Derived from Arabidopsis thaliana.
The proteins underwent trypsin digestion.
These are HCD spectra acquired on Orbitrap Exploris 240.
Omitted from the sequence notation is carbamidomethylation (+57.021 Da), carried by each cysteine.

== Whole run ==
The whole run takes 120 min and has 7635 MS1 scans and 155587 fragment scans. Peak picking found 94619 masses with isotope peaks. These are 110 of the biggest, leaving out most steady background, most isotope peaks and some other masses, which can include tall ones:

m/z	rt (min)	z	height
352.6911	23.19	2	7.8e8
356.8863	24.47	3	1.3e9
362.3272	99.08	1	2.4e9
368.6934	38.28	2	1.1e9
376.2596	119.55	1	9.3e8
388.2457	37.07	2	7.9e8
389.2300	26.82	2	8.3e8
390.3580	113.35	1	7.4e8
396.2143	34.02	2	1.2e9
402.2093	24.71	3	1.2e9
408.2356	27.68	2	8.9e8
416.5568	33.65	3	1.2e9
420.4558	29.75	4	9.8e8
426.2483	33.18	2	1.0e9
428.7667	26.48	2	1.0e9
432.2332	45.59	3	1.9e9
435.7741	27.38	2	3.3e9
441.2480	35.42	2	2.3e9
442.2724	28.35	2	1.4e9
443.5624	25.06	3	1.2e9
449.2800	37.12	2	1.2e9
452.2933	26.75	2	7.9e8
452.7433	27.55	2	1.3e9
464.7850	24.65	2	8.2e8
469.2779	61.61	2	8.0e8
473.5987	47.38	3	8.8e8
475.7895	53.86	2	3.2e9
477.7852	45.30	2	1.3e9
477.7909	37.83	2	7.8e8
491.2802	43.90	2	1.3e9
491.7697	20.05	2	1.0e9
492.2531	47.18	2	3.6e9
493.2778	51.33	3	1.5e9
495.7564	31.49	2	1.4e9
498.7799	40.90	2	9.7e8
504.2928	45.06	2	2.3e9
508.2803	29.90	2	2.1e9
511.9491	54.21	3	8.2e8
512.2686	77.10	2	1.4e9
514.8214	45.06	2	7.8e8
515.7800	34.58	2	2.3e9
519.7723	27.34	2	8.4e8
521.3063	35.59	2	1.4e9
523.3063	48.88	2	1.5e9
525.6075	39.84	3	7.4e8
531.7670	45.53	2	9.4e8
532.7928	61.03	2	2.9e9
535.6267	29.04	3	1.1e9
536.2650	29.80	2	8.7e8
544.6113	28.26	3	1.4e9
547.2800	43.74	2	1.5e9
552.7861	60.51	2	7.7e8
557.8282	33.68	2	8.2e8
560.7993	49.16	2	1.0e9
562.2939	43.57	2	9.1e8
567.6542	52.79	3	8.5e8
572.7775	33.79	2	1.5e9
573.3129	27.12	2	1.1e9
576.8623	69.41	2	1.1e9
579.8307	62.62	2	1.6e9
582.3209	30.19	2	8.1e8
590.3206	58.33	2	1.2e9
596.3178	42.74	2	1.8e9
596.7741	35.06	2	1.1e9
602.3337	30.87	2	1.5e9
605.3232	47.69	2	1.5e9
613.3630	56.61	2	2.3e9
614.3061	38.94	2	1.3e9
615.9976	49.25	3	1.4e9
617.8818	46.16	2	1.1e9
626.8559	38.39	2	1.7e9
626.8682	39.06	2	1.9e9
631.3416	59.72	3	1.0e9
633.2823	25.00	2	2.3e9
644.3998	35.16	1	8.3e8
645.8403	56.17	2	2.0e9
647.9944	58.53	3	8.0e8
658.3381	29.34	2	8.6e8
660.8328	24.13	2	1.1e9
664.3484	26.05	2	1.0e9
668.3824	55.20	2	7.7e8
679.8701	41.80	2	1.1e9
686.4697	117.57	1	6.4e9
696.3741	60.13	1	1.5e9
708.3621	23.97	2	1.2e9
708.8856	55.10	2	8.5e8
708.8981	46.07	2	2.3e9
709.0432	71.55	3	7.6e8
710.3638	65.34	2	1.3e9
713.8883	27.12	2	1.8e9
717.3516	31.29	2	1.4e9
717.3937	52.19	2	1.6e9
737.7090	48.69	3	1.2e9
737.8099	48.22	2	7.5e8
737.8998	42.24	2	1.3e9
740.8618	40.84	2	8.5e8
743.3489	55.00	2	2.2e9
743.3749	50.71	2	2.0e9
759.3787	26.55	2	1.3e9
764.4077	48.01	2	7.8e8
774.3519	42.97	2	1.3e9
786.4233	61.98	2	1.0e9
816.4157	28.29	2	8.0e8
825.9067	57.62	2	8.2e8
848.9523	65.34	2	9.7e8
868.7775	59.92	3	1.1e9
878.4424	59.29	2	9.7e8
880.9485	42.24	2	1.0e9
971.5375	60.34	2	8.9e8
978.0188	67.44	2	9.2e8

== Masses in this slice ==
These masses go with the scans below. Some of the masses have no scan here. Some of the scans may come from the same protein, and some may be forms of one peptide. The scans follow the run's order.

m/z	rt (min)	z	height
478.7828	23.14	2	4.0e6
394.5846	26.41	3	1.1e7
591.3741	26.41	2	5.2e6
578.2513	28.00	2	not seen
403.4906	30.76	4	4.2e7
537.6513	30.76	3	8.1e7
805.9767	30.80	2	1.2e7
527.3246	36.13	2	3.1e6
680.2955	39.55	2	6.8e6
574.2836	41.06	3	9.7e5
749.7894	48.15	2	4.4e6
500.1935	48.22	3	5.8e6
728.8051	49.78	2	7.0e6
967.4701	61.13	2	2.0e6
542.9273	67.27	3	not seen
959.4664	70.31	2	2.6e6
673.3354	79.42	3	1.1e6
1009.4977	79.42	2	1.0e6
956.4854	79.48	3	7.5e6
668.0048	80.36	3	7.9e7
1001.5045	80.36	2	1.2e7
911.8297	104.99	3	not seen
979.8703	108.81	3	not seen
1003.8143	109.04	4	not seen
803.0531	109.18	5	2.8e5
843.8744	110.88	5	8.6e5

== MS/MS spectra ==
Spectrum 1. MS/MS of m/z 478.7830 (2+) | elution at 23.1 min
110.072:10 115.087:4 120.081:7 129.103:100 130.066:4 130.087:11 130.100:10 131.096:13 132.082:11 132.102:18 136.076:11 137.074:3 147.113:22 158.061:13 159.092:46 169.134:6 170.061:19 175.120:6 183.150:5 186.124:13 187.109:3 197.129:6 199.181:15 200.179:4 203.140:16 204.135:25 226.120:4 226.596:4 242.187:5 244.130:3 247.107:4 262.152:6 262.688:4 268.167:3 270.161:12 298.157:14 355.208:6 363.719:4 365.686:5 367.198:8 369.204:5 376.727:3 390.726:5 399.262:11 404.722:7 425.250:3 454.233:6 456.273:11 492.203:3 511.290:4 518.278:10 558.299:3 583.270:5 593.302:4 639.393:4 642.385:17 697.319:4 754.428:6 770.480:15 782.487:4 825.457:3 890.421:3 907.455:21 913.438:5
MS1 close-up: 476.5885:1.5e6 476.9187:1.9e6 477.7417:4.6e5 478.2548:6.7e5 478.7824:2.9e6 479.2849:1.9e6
Ion assignments: 132.10 y1 +L, 203.14 y2 +A, 399.26 y4 +PV, 642.39 y6 +DK, 770.48 y7 +K, 754.43 b6, 298.16 b2-17, 369.20 b6-17(2+), 404.72 b7-17(2+), 268.17 int(PVA), 159.09 imm. W
Possible identities:
1. WKDKPVAL (confidence 98%)

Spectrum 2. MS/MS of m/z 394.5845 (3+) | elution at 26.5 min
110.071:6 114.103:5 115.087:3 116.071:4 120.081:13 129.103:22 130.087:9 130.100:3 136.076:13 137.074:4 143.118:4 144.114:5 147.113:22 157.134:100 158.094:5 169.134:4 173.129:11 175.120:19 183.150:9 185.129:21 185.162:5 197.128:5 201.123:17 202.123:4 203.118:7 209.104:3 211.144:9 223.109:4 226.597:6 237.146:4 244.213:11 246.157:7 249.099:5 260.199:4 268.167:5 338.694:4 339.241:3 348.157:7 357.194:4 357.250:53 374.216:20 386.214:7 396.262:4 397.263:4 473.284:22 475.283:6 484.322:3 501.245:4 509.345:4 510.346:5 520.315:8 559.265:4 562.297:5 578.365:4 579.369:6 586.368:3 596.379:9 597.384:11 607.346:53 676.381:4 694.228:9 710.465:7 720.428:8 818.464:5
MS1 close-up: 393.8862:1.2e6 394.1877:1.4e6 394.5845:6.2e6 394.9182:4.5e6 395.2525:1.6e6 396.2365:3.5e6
Ion assignments: 175.12 y1 +R, 246.16 y2 +A, 374.22 y3 +Q, 473.28 y4 +V, 237.15 y4(2+), 586.37 y5 +I, 396.26 b4, 509.35 b5 +L, 596.38 b6 +S, 158.09 y1-17, 578.37 b6-18
Possible identities:
1. KPVALSIVQAR (confidence 99%)

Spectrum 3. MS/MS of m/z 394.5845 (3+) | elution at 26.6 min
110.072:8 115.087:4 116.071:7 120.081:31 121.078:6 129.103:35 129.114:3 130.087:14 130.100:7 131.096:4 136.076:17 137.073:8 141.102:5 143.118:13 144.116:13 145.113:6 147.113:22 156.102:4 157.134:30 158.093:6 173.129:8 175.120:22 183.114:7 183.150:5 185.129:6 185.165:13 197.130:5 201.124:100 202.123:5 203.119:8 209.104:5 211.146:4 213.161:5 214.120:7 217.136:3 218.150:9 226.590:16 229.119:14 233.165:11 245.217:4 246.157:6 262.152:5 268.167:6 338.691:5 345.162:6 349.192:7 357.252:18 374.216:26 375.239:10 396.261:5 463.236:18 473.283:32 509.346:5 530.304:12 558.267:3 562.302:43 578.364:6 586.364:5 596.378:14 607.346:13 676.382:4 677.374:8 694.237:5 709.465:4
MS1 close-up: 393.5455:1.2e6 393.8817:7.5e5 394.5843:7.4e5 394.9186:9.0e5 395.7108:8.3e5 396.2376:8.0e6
Same precursor as scan 2 and at about the same time. Shared peaks include scan 2's b4, b5, b6, y1, y2, y3, y4 and y5.
Ion assignments: 175.12 y1 +R, 246.16 y2 +A, 374.22 y3 +Q, 473.28 y4 +V, 586.36 y5 +I, 396.26 b4, 509.35 b5 +L, 596.38 b6 +S, 709.47 b7 +I, 158.09 y1-17, 578.36 b6-18, 129.11 imm. R
Possible identities:
1. KPVALSIVQAR (confidence 99%)

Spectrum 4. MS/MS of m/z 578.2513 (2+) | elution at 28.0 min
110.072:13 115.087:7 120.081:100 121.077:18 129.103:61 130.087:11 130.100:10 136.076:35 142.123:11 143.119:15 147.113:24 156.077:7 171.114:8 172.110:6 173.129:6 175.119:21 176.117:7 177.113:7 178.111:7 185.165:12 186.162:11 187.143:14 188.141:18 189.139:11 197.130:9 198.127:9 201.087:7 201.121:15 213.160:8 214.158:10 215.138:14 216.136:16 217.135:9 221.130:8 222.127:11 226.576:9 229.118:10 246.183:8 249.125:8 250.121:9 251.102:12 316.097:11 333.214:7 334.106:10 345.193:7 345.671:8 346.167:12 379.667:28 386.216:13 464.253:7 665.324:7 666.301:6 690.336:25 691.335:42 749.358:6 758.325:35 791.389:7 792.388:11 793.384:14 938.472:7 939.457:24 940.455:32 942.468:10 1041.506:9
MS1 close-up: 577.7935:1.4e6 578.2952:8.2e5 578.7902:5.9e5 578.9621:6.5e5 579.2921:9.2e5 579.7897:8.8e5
Ion assignments: 175.12 y1 +R, 386.22 y4 +GPG, 758.33 y7 +PCD, 379.67 y7(2+), 251.10 b2 +YS, 120.08 imm. F, 136.08 imm. Y
Possible identities:
1. YSFPCDGPGR (confidence 55%)
2. none of these (confidence 45%)

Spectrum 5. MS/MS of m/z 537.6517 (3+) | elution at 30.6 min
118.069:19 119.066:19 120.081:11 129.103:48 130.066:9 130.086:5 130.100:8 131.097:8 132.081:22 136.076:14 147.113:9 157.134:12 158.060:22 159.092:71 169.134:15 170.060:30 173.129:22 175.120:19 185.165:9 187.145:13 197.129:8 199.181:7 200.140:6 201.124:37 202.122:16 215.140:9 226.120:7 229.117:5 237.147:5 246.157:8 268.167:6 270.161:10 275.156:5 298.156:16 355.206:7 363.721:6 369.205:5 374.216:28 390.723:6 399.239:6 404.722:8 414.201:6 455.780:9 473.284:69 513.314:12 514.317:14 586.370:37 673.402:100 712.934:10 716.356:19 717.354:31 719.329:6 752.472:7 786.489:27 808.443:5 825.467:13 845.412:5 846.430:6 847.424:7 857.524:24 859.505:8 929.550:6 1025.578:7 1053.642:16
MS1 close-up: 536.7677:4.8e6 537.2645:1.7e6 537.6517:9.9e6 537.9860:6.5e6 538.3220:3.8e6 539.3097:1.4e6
Compared with scan 2, the neutral mass is about 429.20 Da heavier. The peaks in common include scan 2's y1, y2, y3, y4, y4(2+) and y5. Shifted by that mass: that scan's b4 to 825.47 (b7 here), b6 to 1025.58 (b9 here).
Ion assignments: 175.12 y1 +R, 246.16 y2 +A, 374.22 y3 +Q, 473.28 y4 +V, 237.15 y4(2+), 586.37 y5 +I, 673.40 y6 +S, 786.49 y7 +L, 857.52 y8 +A, 1053.64 y10 +PV, 712.93 y13(2+) +KDK, 825.47 b7, 1025.58 b9 +LS, 298.16 b2-17, 369.21 b6-17(2+), 808.44 b7-17, 404.72 b7-17(2+), 169.13 int(PV-28), 173.13 int(LS-28), 197.13 int(PV), 201.12 int(LS), 268.17 int(PVA), 159.09 imm. W
Possible identities:
1. WKDKPVALSIVQAR (confidence 99%)

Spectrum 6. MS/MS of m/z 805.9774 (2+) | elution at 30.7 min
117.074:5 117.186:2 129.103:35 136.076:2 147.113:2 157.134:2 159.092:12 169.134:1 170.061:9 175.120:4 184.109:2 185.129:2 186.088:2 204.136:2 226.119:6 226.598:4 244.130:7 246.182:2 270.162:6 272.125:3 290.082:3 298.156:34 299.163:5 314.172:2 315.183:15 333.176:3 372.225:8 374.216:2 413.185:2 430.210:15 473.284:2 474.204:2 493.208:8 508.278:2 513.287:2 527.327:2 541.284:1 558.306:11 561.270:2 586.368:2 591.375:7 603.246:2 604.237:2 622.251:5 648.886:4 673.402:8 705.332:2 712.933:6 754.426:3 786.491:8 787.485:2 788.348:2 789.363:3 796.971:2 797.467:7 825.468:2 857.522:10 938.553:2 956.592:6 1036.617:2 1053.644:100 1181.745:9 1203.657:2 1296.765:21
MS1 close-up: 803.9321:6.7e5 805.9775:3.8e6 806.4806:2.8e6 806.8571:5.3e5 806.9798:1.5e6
The same neutral mass as scan 5, at another charge and at about the same time. The peaks in common include scan 5's y3, y4, y5, y6, y7, y8, y10 and y13(2+).
Ion assignments: 175.12 y1 +R, 374.22 y3 +QA, 473.28 y4 +V, 586.37 y5 +I, 673.40 y6 +S, 786.49 y7 +L, 857.52 y8 +A, 956.59 y9 +V, 1053.64 y10 +P, 527.33 y10(2+), 1181.75 y11 +K, 591.38 y11(2+), 1296.77 y12 +D, 648.89 y12(2+), 712.93 y13(2+) +K, 315.18 b2 +WK, 430.21 b3 +D, 558.31 b4 +K, 754.43 b6 +PV, 825.47 b7 +A, 938.55 b8 +L, 513.29 b9(2+) +S, 1036.62 y10-17, 298.16 b2-17, 413.19 b3-17, 541.28 b4-17, 796.97 prec-18(2+), 797.47 prec-17(2+), 157.13 int(AL-28), 185.13 int(AL), 244.13 int(KD), 372.23 int(KDK), 159.09 imm. W
Possible identities:
1. WKDKPVALSIVQAR (confidence 99%)

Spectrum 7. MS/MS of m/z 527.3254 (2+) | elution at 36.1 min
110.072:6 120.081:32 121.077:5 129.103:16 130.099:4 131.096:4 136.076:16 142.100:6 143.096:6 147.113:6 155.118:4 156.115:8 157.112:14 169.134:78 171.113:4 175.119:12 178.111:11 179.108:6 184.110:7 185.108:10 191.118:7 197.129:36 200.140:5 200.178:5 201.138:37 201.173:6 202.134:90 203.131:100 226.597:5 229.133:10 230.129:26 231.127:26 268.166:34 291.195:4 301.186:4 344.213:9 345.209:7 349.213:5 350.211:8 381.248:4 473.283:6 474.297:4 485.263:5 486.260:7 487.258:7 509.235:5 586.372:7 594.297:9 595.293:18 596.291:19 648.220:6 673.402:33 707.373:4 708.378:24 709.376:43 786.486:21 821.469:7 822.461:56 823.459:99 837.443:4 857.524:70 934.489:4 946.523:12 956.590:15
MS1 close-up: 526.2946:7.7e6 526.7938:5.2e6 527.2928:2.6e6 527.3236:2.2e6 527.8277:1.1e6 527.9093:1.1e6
Compared with scan 2, the neutral mass is about 128.10 Da lighter. The peaks in common include that scan's y1, y4 and y5. Moved by the same mass: scan 2's b4 to 268.17 (b3 here), b5 to 381.25 (b4 here).
Ion assignments: 175.12 y1 +R, 473.28 y4 +VQA, 586.37 y5 +I, 673.40 y6 +S, 786.49 y7 +L, 857.52 y8 +A, 956.59 y9 +V, 197.13 b2 +PV, 268.17 b3 +A, 381.25 b4 +L, 229.13 y2-17, 169.13 a2
Possible identities:
1. PVALSIVQAR (confidence 99%)

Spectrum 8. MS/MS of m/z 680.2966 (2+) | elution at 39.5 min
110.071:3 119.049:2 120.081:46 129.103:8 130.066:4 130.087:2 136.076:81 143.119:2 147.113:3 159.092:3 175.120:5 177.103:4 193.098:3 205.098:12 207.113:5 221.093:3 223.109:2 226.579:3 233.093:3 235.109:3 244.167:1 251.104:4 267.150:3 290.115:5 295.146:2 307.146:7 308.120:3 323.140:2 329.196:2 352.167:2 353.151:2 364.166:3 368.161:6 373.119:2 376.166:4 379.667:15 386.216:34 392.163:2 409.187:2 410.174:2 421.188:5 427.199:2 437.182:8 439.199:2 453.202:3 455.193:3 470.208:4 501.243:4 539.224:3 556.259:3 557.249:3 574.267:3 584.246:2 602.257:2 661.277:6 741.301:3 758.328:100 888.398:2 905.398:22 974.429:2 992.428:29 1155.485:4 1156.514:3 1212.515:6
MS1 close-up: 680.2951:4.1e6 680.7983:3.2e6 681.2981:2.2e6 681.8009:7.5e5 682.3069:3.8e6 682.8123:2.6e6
Ion assignments: 175.12 y1 +R, 329.20 y3 +PG, 386.22 y4 +G, 501.24 y5 +D, 661.28 y6 +C, 758.33 y7 +P, 379.67 y7(2+), 905.40 y8 +F, 453.20 y8(2+), 992.43 y9 +S, 1155.49 y10 +Y, 1212.52 y11 +G, 205.10 b2 +FG, 368.16 b3 +Y, 455.19 b4 +S, 602.26 b5 +F, 741.30 y7-17, 437.18 b4-18, 584.25 b5-18, 177.10 a2, 427.20 a4, 574.27 a5, 193.10 int(GY-28), 207.11 int(SF-28), 221.09 int(GY), 223.11 int(YS-28), 233.09 int(YS-18), 235.11 int(SF), 251.10 int(YS), 373.12 int(PCD), 120.08 imm. F, 136.08 imm. Y
Possible identities:
1. FGYSFPCDGPGR (confidence 99%)

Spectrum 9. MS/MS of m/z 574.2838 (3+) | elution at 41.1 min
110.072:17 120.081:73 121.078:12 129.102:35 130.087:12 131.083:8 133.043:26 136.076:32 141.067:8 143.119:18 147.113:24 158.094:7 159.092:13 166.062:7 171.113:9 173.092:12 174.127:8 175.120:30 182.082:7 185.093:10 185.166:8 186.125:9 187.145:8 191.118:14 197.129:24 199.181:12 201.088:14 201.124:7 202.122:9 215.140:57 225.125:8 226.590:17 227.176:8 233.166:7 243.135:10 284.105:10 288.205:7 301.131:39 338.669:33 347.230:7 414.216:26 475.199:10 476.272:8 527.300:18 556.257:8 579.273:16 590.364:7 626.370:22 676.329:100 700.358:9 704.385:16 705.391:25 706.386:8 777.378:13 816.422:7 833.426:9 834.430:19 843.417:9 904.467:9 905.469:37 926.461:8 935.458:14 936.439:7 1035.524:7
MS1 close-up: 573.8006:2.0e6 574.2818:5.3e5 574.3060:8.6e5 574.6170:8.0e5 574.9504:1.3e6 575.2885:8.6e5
Ion assignments: 175.12 y1 +R, 288.21 y2 +I, 579.27 y4 +CM, 676.33 y5 +P, 338.67 y5(2+), 777.38 y6 +T, 935.46 y8 +GT, 301.13 b2 +YH, 414.22 b3 +L, 527.30 b4 +L, 626.37 b5 +V, 843.42 b7 +CG, 158.09 y1-17, 926.46 b8-18, 110.07 imm. H, 133.04 imm. C(cam), 136.08 imm. Y
Possible identities:
1. YHLLVCGTTPCMIR (confidence 99%)
Probable second peptide in the scan: ELAEDIESLK/2 at m/z 573.80, with 147.11 y1, 243.14 b2, 347.23 y3, 476.27 y4, 704.39 y6, 833.43 y7, 904.47 y8

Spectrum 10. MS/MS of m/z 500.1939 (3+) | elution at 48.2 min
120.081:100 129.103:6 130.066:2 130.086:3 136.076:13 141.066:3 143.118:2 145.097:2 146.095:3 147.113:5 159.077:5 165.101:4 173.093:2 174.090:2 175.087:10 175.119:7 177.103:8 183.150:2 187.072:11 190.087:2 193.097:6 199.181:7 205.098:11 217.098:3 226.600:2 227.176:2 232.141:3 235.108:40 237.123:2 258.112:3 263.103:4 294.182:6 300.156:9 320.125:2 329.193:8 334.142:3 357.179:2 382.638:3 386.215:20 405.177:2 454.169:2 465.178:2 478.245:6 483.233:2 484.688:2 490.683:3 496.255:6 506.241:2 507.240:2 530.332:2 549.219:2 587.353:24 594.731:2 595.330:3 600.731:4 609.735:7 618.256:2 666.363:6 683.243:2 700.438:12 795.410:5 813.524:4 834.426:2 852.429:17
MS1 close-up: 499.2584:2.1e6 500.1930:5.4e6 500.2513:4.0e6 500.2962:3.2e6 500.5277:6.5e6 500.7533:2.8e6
Relative to scan 8, the neutral mass is about 138.98 Da heavier. The peaks in common include scan 8's y1, y3 and y4.
Ion assignments: 175.12 y1 +R, 232.14 y2 +G, 329.19 y3 +P, 165.10 y3(2+), 386.22 y4 +G, 465.18 y8(2+), 263.10 b2 +DF, 320.13 b3 +G, 382.64 y7-18(2+), 609.74 y11-18(2+), 235.11 a2, 177.10 int(FG-28), 205.10 int(FG), 120.08 imm. F, 136.08 imm. Y
Possible identities:
1. DFGYSFPCDGPGR + an aluminium ion in place of three protons (+23.958 Da) (site open) (confidence 90%)

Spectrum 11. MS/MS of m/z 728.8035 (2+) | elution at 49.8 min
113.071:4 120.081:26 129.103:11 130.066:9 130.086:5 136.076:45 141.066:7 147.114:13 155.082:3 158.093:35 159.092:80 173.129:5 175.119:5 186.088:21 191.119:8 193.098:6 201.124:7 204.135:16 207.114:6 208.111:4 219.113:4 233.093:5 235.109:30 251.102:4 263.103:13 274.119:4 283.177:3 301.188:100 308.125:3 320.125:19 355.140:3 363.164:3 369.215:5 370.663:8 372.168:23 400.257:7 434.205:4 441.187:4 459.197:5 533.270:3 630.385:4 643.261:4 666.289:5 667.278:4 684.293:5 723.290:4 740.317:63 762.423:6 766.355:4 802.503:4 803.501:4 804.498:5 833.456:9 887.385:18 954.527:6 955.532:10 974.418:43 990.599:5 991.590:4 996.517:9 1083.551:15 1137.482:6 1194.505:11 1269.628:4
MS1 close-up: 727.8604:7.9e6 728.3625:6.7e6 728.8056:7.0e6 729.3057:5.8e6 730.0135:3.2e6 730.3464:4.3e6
Relative to scan 10, the neutral mass is about 41.97 Da lighter. The peaks in common include scan 10's b2, b3 and y1.
Ion assignments: 175.12 y1 +R, 643.26 y6, 740.32 y7 +P, 370.66 y7(2+), 887.39 y8 +F, 974.42 y9 +S, 1137.48 y10 +Y, 1194.51 y11 +G, 263.10 b2 +DF, 320.13 b3 +G, 158.09 y1-17, 723.29 y7-17, 235.11 a2, 155.08 int(GP), 233.09 int(YS-18), 251.10 int(YS), 308.13 int(GYS), 120.08 imm. F, 136.08 imm. Y
Possible identities:
1. DFGYSFPCD[Dehydrated]GPGR (confidence 85%)
2. none of these (confidence 15%)

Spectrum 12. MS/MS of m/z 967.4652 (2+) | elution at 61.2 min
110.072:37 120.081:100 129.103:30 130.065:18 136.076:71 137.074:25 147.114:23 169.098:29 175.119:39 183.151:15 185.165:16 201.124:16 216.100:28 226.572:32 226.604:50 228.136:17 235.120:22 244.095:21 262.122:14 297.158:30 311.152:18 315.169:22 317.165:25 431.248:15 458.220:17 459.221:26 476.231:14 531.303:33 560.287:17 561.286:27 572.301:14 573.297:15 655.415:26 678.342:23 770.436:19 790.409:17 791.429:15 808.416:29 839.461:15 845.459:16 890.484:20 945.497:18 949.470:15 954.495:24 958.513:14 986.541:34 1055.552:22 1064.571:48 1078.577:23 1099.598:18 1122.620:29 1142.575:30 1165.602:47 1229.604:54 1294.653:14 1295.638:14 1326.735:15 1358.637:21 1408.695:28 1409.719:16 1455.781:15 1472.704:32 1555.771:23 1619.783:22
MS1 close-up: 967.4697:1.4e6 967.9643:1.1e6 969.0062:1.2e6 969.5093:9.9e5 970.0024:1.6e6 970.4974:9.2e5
Ion assignments: 175.12 y1 +R, 531.30 y4 +GWL, 678.34 y5 +M[Oxidation], 791.43 y6 +L, 954.50 y7 +Y, 1055.55 y8 +T, 1142.58 y9 +S, 1229.60 y10 +S, 1358.64 y11 +E, 1472.70 y12 +N, 1619.78 y13 +F, 315.17 b3 +VSQ, 1078.58 y9-64, 1165.60 y10-64, 1294.65 y11-64, 1408.70 y12-64, 1555.77 y13-64, 169.10 b2-18, 297.16 b3-18, 120.08 imm. F, 136.08 imm. Y
Possible identities:
1. VSQFNESSTYLM[Oxidation]GWLR (confidence 98%)

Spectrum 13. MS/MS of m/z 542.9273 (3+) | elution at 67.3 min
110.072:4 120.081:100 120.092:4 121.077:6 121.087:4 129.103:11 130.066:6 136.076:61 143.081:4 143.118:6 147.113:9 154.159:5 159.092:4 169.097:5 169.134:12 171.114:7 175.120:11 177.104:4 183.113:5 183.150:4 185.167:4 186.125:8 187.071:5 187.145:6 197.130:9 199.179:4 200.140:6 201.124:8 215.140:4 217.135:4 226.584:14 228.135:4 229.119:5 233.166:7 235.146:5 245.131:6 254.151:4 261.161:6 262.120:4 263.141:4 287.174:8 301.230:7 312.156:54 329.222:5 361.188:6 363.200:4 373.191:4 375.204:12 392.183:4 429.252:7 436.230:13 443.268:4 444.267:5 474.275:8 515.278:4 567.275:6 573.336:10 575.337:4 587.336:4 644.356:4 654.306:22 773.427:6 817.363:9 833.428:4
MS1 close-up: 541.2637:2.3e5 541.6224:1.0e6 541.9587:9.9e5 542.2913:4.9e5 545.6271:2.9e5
Ion assignments: 175.12 y1 +R, 436.23 y3 +FN, 567.28 y4 +M, 654.31 y5 +S, 817.36 y6 +Y, 263.14 b2 +VY, 392.18 b3 +E, 245.13 b2-18, 235.15 a2, 120.08 imm. F, 136.08 imm. Y
Possible identities:
1. VYEVATFYSMFNR (confidence 99%)

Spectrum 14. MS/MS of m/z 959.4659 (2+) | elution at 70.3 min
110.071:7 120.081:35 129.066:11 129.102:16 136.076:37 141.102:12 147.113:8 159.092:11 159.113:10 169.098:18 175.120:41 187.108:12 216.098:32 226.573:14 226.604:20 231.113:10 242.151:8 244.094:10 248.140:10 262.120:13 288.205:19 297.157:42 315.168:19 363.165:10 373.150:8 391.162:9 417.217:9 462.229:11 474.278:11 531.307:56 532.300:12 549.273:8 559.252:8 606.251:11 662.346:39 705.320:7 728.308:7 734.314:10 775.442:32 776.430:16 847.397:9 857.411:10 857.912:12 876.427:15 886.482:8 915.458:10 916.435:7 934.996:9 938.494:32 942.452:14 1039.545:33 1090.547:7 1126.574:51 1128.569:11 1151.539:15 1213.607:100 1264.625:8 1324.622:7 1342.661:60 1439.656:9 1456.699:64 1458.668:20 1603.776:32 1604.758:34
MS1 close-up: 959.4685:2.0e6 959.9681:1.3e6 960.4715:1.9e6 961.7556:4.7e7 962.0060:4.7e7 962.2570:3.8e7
Relative to scan 12, the neutral mass is about 16.00 Da lighter. Shared peaks include scan 12's b3, y1 and y4. Moved by the same mass: scan 12's y5 to 662.35, y6 to 775.44, y7 to 938.49, y8 to 1039.55, y9 to 1126.57.
Ion assignments: 175.12 y1 +R, 288.21 y2 +L, 474.28 y3 +W, 531.31 y4 +G, 662.35 y5 +M, 775.44 y6 +L, 938.49 y7 +Y, 1039.55 y8 +T, 1126.57 y9 +S, 1213.61 y10 +S, 1342.66 y11 +E, 1456.70 y12 +N, 1603.78 y13 +F, 187.11 b2 +VS, 315.17 b3 +Q, 462.23 b4 +F, 705.32 b6 +NE, 1324.62 y11-18, 1439.66 y12-17, 857.41 y14-18(2+), 857.91 y14-17(2+), 169.10 b2-18, 297.16 b3-18, 559.25 b5-17, 159.11 a2, 216.10 int(SQ), 244.09 int(NE), 262.12 int(FN), 363.17 int(SQF), 373.15 int(FNE-18), 391.16 int(FNE), 120.08 imm. F, 136.08 imm. Y, 159.09 imm. W
Possible identities:
1. VSQFNESSTYLMGWLR (confidence 99%)

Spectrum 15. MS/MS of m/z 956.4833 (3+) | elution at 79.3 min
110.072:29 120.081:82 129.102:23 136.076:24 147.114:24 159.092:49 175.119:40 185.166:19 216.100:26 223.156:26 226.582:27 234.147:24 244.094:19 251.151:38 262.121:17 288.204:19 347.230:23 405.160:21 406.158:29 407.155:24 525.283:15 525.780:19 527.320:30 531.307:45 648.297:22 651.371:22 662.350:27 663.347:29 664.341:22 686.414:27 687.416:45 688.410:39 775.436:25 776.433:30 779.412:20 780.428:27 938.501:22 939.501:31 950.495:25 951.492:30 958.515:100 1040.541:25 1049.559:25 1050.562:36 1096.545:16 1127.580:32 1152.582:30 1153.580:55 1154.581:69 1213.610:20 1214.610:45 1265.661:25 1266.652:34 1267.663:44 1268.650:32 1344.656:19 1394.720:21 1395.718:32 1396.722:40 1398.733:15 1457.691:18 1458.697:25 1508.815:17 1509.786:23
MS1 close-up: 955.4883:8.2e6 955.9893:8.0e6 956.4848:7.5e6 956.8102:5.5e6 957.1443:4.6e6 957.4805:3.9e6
Relative to scan 14, this peptide measures about 949.51 Da heavier. Recurring here: scan 14's y1, y2, y4, y5, y6, y7 and y10.
Ion assignments: 175.12 y1 +R, 288.20 y2 +L, 531.31 y4 +GW, 662.35 y5 +M, 775.44 y6 +L, 938.50 y7 +Y, 1213.61 y10 +SST, 251.15 b2 +HI, 651.37 b5 +TLW, 779.41 b6 +Q, 950.50 b8 +GN, 1049.56 b9 +V, 525.28 b9(2+), 223.16 a2, 110.07 imm. H, 120.08 imm. F, 136.08 imm. Y, 159.09 imm. W, 525.78 b9(2+) iso1, 951.49 b8 iso1
Possible identities:
1. HITLWQGNVSQFNESSTYLMGWLR (confidence 90%)

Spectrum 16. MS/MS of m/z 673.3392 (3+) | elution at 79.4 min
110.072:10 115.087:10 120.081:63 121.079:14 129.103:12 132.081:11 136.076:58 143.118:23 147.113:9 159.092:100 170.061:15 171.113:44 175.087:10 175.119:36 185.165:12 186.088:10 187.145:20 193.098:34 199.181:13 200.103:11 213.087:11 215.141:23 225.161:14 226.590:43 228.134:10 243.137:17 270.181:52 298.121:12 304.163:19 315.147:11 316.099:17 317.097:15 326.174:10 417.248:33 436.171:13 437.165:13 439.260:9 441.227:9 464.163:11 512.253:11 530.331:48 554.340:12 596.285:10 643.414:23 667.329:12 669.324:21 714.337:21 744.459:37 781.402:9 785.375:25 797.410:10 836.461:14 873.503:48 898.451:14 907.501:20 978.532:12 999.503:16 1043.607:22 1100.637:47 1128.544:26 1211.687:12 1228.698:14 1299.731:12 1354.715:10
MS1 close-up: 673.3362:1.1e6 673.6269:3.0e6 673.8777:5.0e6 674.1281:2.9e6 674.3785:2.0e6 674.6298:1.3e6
Ion assignments: 175.12 y1 +R, 304.16 y2 +E, 441.23 y3 +H, 512.25 y4 +A, 714.34 y5 +W[Oxidation], 785.38 y6 +A, 898.45 y7 +L, 999.50 y8 +T, 1128.54 y9 +E, 1354.72 y11 +LI, 797.41 y13-18(2+), 193.10 a2, 667.33 prec-18(3+), 110.07 imm. H, 136.08 imm. Y, 159.09 imm. W
Possible identities:
1. GYWQELIETLAW[Oxidation]AHER (confidence 90%)

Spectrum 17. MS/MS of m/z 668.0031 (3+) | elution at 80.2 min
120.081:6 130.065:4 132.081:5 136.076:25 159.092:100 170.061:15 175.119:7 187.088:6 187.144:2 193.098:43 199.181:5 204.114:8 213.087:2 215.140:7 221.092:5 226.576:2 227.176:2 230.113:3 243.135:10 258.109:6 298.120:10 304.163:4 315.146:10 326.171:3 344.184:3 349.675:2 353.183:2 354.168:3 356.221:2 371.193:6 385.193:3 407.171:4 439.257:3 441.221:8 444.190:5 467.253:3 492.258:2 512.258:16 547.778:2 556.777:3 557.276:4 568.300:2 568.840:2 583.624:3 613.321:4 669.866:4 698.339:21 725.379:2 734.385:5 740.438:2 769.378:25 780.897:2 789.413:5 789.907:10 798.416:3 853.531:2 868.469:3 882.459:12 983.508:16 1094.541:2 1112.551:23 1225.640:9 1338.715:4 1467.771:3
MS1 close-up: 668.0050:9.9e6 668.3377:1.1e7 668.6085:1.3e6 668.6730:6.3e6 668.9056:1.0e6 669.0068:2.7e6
Compared with scan 16, this peptide measures about 16.01 Da lighter. Shared peaks include that scan's y1, y2, y3 and y4. Moved by the same mass: scan 16's y5 to 698.34, y6 to 769.38, y7 to 882.46, y8 to 983.51, y9 to 1112.55.
Ion assignments: 175.12 y1 +R, 304.16 y2 +E, 441.22 y3 +H, 512.26 y4 +A, 698.34 y5 +W, 349.68 y5(2+), 769.38 y6 +A, 385.19 y6(2+), 882.46 y7 +L, 983.51 y8 +T, 492.26 y8(2+), 1112.55 y9 +E, 556.78 y9(2+), 1225.64 y10 +I, 613.32 y10(2+), 1338.72 y11 +L, 669.87 y11(2+), 1467.77 y12 +E, 734.39 y12(2+), 798.42 y13(2+) +Q, 221.09 b2 +GY, 407.17 b3 +W, 1094.54 y9-18, 547.78 y9-18(2+), 725.38 y12-18(2+), 789.41 y13-18(2+), 789.91 y13-17(2+), 193.10 a2, 187.14 int(TL-28), 199.18 int(LI-28), 215.14 int(TL), 227.18 int(LI), 230.11 int(QE-28), 243.14 int(EL), 258.11 int(QE), 315.15 int(WQ), 326.17 int(IET-18), 344.18 int(IET), 353.18 int(QEL-18), 356.22 int(ELI), 371.19 int(QEL), 444.19 int(WQE), 557.28 int(WQEL), 136.08 imm. Y, 159.09 imm. W
Possible identities:
1. GYWQELIETLAWAHER (confidence 99%)

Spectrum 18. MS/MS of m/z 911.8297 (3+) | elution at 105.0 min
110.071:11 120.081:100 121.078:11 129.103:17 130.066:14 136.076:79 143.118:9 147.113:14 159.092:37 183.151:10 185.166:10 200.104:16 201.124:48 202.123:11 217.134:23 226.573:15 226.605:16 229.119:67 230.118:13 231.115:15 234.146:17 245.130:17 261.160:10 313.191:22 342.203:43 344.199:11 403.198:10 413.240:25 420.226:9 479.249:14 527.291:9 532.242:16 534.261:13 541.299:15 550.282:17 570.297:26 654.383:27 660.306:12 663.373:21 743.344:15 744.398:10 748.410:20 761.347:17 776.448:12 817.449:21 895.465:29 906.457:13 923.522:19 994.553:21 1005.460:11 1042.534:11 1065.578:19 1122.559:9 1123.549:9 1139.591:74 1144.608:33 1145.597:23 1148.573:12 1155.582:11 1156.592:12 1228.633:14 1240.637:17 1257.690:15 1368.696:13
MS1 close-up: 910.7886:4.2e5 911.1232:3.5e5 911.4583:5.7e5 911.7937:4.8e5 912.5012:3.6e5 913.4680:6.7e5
Ion assignments: 147.11 y1 +K, 479.25 y5, 550.28 y6 +A, 663.37 y7 +I, 776.45 y8 +L, 923.52 y9 +F, 994.55 y10 +A, 1065.58 y11 +A, 1228.63 y12 +Y, 413.24 b8(2+), 1144.61 b11 +VGY, 1257.69 b12 +I, 129.10 y1-18, 744.40 b14-18(2+), 185.17 a2, 110.07 imm. H, 120.08 imm. F, 136.08 imm. Y
Possible identities:
1. LVGLAHFSVGYIFTYAAFLIASTSGK (confidence 90%)

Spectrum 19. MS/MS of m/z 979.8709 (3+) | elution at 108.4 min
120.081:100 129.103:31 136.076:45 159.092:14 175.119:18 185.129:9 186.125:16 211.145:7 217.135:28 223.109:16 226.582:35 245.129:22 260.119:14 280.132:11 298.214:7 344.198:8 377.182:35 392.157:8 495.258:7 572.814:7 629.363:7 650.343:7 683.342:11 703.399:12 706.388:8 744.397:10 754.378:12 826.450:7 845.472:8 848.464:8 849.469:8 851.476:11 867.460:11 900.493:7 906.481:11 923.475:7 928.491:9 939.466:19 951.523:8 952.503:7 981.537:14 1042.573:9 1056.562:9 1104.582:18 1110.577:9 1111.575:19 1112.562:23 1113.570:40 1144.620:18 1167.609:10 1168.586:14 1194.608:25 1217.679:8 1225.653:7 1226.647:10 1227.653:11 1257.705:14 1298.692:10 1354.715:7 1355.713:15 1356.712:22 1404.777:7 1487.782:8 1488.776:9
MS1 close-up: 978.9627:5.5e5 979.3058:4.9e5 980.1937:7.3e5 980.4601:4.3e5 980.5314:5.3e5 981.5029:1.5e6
Ion assignments: 223.11 y2 +FG, 495.26 y5 +SGK, 683.34 y7 +ST, 754.38 y8 +A, 867.46 y9 +I, 1144.62 b11, 572.81 b11(2+), 1257.71 b12 +I, 629.36 b12(2+), 1404.78 b13 +F, 1110.58 y11-17, 298.21 int(LIA), 120.08 imm. F, 136.08 imm. Y
Possible identities:
1. LVGLAHFSVGYIFTYAAFLIASTSGKFG (confidence 90%)

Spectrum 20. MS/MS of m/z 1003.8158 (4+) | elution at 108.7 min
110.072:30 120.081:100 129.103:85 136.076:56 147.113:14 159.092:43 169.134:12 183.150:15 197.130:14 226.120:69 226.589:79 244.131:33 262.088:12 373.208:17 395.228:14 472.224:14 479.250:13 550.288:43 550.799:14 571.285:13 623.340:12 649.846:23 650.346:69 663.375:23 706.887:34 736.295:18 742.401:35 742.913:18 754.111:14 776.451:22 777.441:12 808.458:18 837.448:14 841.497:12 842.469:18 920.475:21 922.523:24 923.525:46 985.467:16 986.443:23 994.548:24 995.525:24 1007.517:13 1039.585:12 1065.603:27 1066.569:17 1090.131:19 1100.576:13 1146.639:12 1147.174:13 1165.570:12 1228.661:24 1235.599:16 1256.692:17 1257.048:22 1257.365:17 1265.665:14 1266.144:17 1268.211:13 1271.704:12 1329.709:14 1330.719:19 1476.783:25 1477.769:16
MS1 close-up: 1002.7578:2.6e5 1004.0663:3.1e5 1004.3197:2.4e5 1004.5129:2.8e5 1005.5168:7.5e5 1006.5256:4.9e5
Ion assignments: 147.11 y1 +K, 479.25 y5, 550.29 y6 +A, 663.38 y7 +I, 776.45 y8 +L, 923.53 y9 +F, 994.55 y10 +A, 1065.60 y11 +A, 1228.66 y12 +Y, 1329.71 y13 +T, 1476.78 y14 +F, 1256.69 y36(3+), 244.13 b2 +DK, 1268.21 b24(2+), 129.10 y1-18, 226.12 b2-18, 373.21 int(IAST), 110.07 imm. H, 120.08 imm. F, 136.08 imm. Y, 1330.72 y13 iso1
Possible identities:
1. DKPVALSIVQARLVGLAHFSVGYIFTYAAFLIASTSGK at M+1 (confidence 85%)
2. none of these (confidence 15%)

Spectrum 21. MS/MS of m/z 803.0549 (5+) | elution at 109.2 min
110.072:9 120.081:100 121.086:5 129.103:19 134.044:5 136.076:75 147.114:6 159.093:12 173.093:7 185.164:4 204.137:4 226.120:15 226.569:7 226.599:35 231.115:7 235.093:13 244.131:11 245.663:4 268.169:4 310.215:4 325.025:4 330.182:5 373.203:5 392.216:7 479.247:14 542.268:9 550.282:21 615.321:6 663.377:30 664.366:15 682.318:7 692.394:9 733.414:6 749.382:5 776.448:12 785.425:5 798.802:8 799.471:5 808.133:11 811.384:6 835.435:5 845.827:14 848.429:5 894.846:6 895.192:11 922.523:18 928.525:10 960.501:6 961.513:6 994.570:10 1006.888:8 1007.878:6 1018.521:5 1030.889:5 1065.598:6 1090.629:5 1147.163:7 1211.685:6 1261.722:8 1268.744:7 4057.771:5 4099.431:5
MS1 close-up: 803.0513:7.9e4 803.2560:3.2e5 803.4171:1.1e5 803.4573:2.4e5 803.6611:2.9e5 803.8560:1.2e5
Against scan 18, the neutral mass is about 1277.77 Da heavier. Recurring here: that scan's y1, y5, y6, y7, y8, y10 and y11.
Ion assignments: 147.11 y1 +K, 204.14 y2 +G, 392.22 y4 +TS, 479.25 y5 +S, 550.28 y6 +A, 663.38 y7 +I, 776.45 y8 +L, 994.57 y10 +AF, 1065.60 y11 +A, 244.13 b2 +DK, 1211.69 b23(2+), 808.13 b23(3+), 845.83 b24(3+) +I, 894.85 b25(3+) +F, 928.53 b26(3+) +T, 129.10 y1-18, 226.12 b2-18, 1261.72 b12-17, 268.17 int(PVA), 110.07 imm. H, 120.08 imm. F, 136.08 imm. Y, 121.09 imm. F iso1
Possible identities:
1. DKPVALSIVQARLVGLAHFSVGYIFTYAAFLIASTSGK (confidence 90%)

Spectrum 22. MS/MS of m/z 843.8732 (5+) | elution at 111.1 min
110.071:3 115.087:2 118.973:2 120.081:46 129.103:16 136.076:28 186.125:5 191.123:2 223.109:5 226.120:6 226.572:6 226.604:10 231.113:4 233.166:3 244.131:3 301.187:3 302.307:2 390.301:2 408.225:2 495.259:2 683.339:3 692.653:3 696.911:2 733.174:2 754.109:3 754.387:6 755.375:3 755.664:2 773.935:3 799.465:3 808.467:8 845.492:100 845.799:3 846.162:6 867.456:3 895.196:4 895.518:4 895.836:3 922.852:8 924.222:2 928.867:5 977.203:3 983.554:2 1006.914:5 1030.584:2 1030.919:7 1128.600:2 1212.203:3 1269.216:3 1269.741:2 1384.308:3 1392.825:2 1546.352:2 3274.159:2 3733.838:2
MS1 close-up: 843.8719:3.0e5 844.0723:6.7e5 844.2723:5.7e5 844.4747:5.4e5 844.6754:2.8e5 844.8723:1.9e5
Compared with scan 21, this peptide measures about 204.09 Da heavier. Recurring here: that scan's b2. Shifted by that mass: that scan's y2 to 408.23 (y4 here), y5 to 683.34 (y7 here), y6 to 754.39 (y8 here), y7 to 867.46 (y9 here).
Ion assignments: 223.11 y2 +FG, 408.23 y4 +GK, 495.26 y5 +S, 683.34 y7 +ST, 754.39 y8 +A, 867.46 y9 +I, 244.13 b2 +DK, 226.12 b2-18, 110.07 imm. H, 120.08 imm. F, 136.08 imm. Y
Possible identities:
1. DKPVALSIVQARLVGLAHFSVGYIFTYAAFLIASTSGKFG (confidence 60%)
2. none of these (confidence 40%)

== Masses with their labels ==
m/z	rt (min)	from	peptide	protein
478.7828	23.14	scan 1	WKDKPVAL	psaB
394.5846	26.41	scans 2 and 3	KPVALSIVQAR	psaB
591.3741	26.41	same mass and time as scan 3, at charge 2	KPVALSIVQAR	psaB
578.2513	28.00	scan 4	YSFPCDGPGR (uncertain)	psaB, if the peptide is right
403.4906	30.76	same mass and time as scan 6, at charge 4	WKDKPVALSIVQAR	psaB
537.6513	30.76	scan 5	WKDKPVALSIVQAR	psaB
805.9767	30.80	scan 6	WKDKPVALSIVQAR	psaB
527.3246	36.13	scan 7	PVALSIVQAR	psaB
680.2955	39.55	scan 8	FGYSFPCDGPGR	psaB
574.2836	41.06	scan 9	YHLLVCGTTPCMIR	At4g02580
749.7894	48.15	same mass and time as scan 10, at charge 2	DFGYSFPCDGPGR + an aluminium ion in place of three protons (+23.958 Da) (site open)	psaB
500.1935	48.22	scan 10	DFGYSFPCDGPGR + an aluminium ion in place of three protons (+23.958 Da) (site open)	psaB
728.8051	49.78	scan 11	DFGYSFPCD[Dehydrated]GPGR	psaB
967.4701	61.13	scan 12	VSQFNESSTYLM[Oxidation]GWLR	psaB
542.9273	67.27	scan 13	VYEVATFYSMFNR	At4g02580
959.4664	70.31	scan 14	VSQFNESSTYLMGWLR	psaB
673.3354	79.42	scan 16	GYWQELIETLAW[Oxidation]AHER	psaB
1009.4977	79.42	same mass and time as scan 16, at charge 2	GYWQELIETLAW[Oxidation]AHER	psaB
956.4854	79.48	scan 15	HITLWQGNVSQFNESSTYLMGWLR	psaB
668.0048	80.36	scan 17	GYWQELIETLAWAHER	psaB
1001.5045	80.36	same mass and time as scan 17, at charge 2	GYWQELIETLAWAHER	psaB
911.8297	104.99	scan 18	LVGLAHFSVGYIFTYAAFLIASTSGK	psaB
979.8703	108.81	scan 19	LVGLAHFSVGYIFTYAAFLIASTSGKFG	psaB
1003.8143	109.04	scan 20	DKPVALSIVQARLVGLAHFSVGYIFTYAAFLIASTSGK at M+1	psaB
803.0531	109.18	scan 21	DKPVALSIVQARLVGLAHFSVGYIFTYAAFLIASTSGK	psaB
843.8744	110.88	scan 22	DKPVALSIVQARLVGLAHFSVGYIFTYAAFLIASTSGKFG (uncertain)	psaB, if the peptide is right

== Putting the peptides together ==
- Scans 1, 2, 3, 5, 6, 7, 8, 10, 11, 12, 14, 15, 16, 17, 18, 19, 20 and 21: 12 peptides of Photosystem I P700 chlorophyll a apoprotein A2 (psaB, P56767). These scans cover residues 552-564, 598-621, 669-684 and 693-734 of its 734 residues. Scans 4 and 22 may belong here too.
- Scans 9 and 13: 2 peptides of NADH dehydrogenase [ubiquinone] flavoprotein 2, mitochondrial (At4g02580, O22769). These scans cover residues 107-119 and 125-138 of its 255 residues.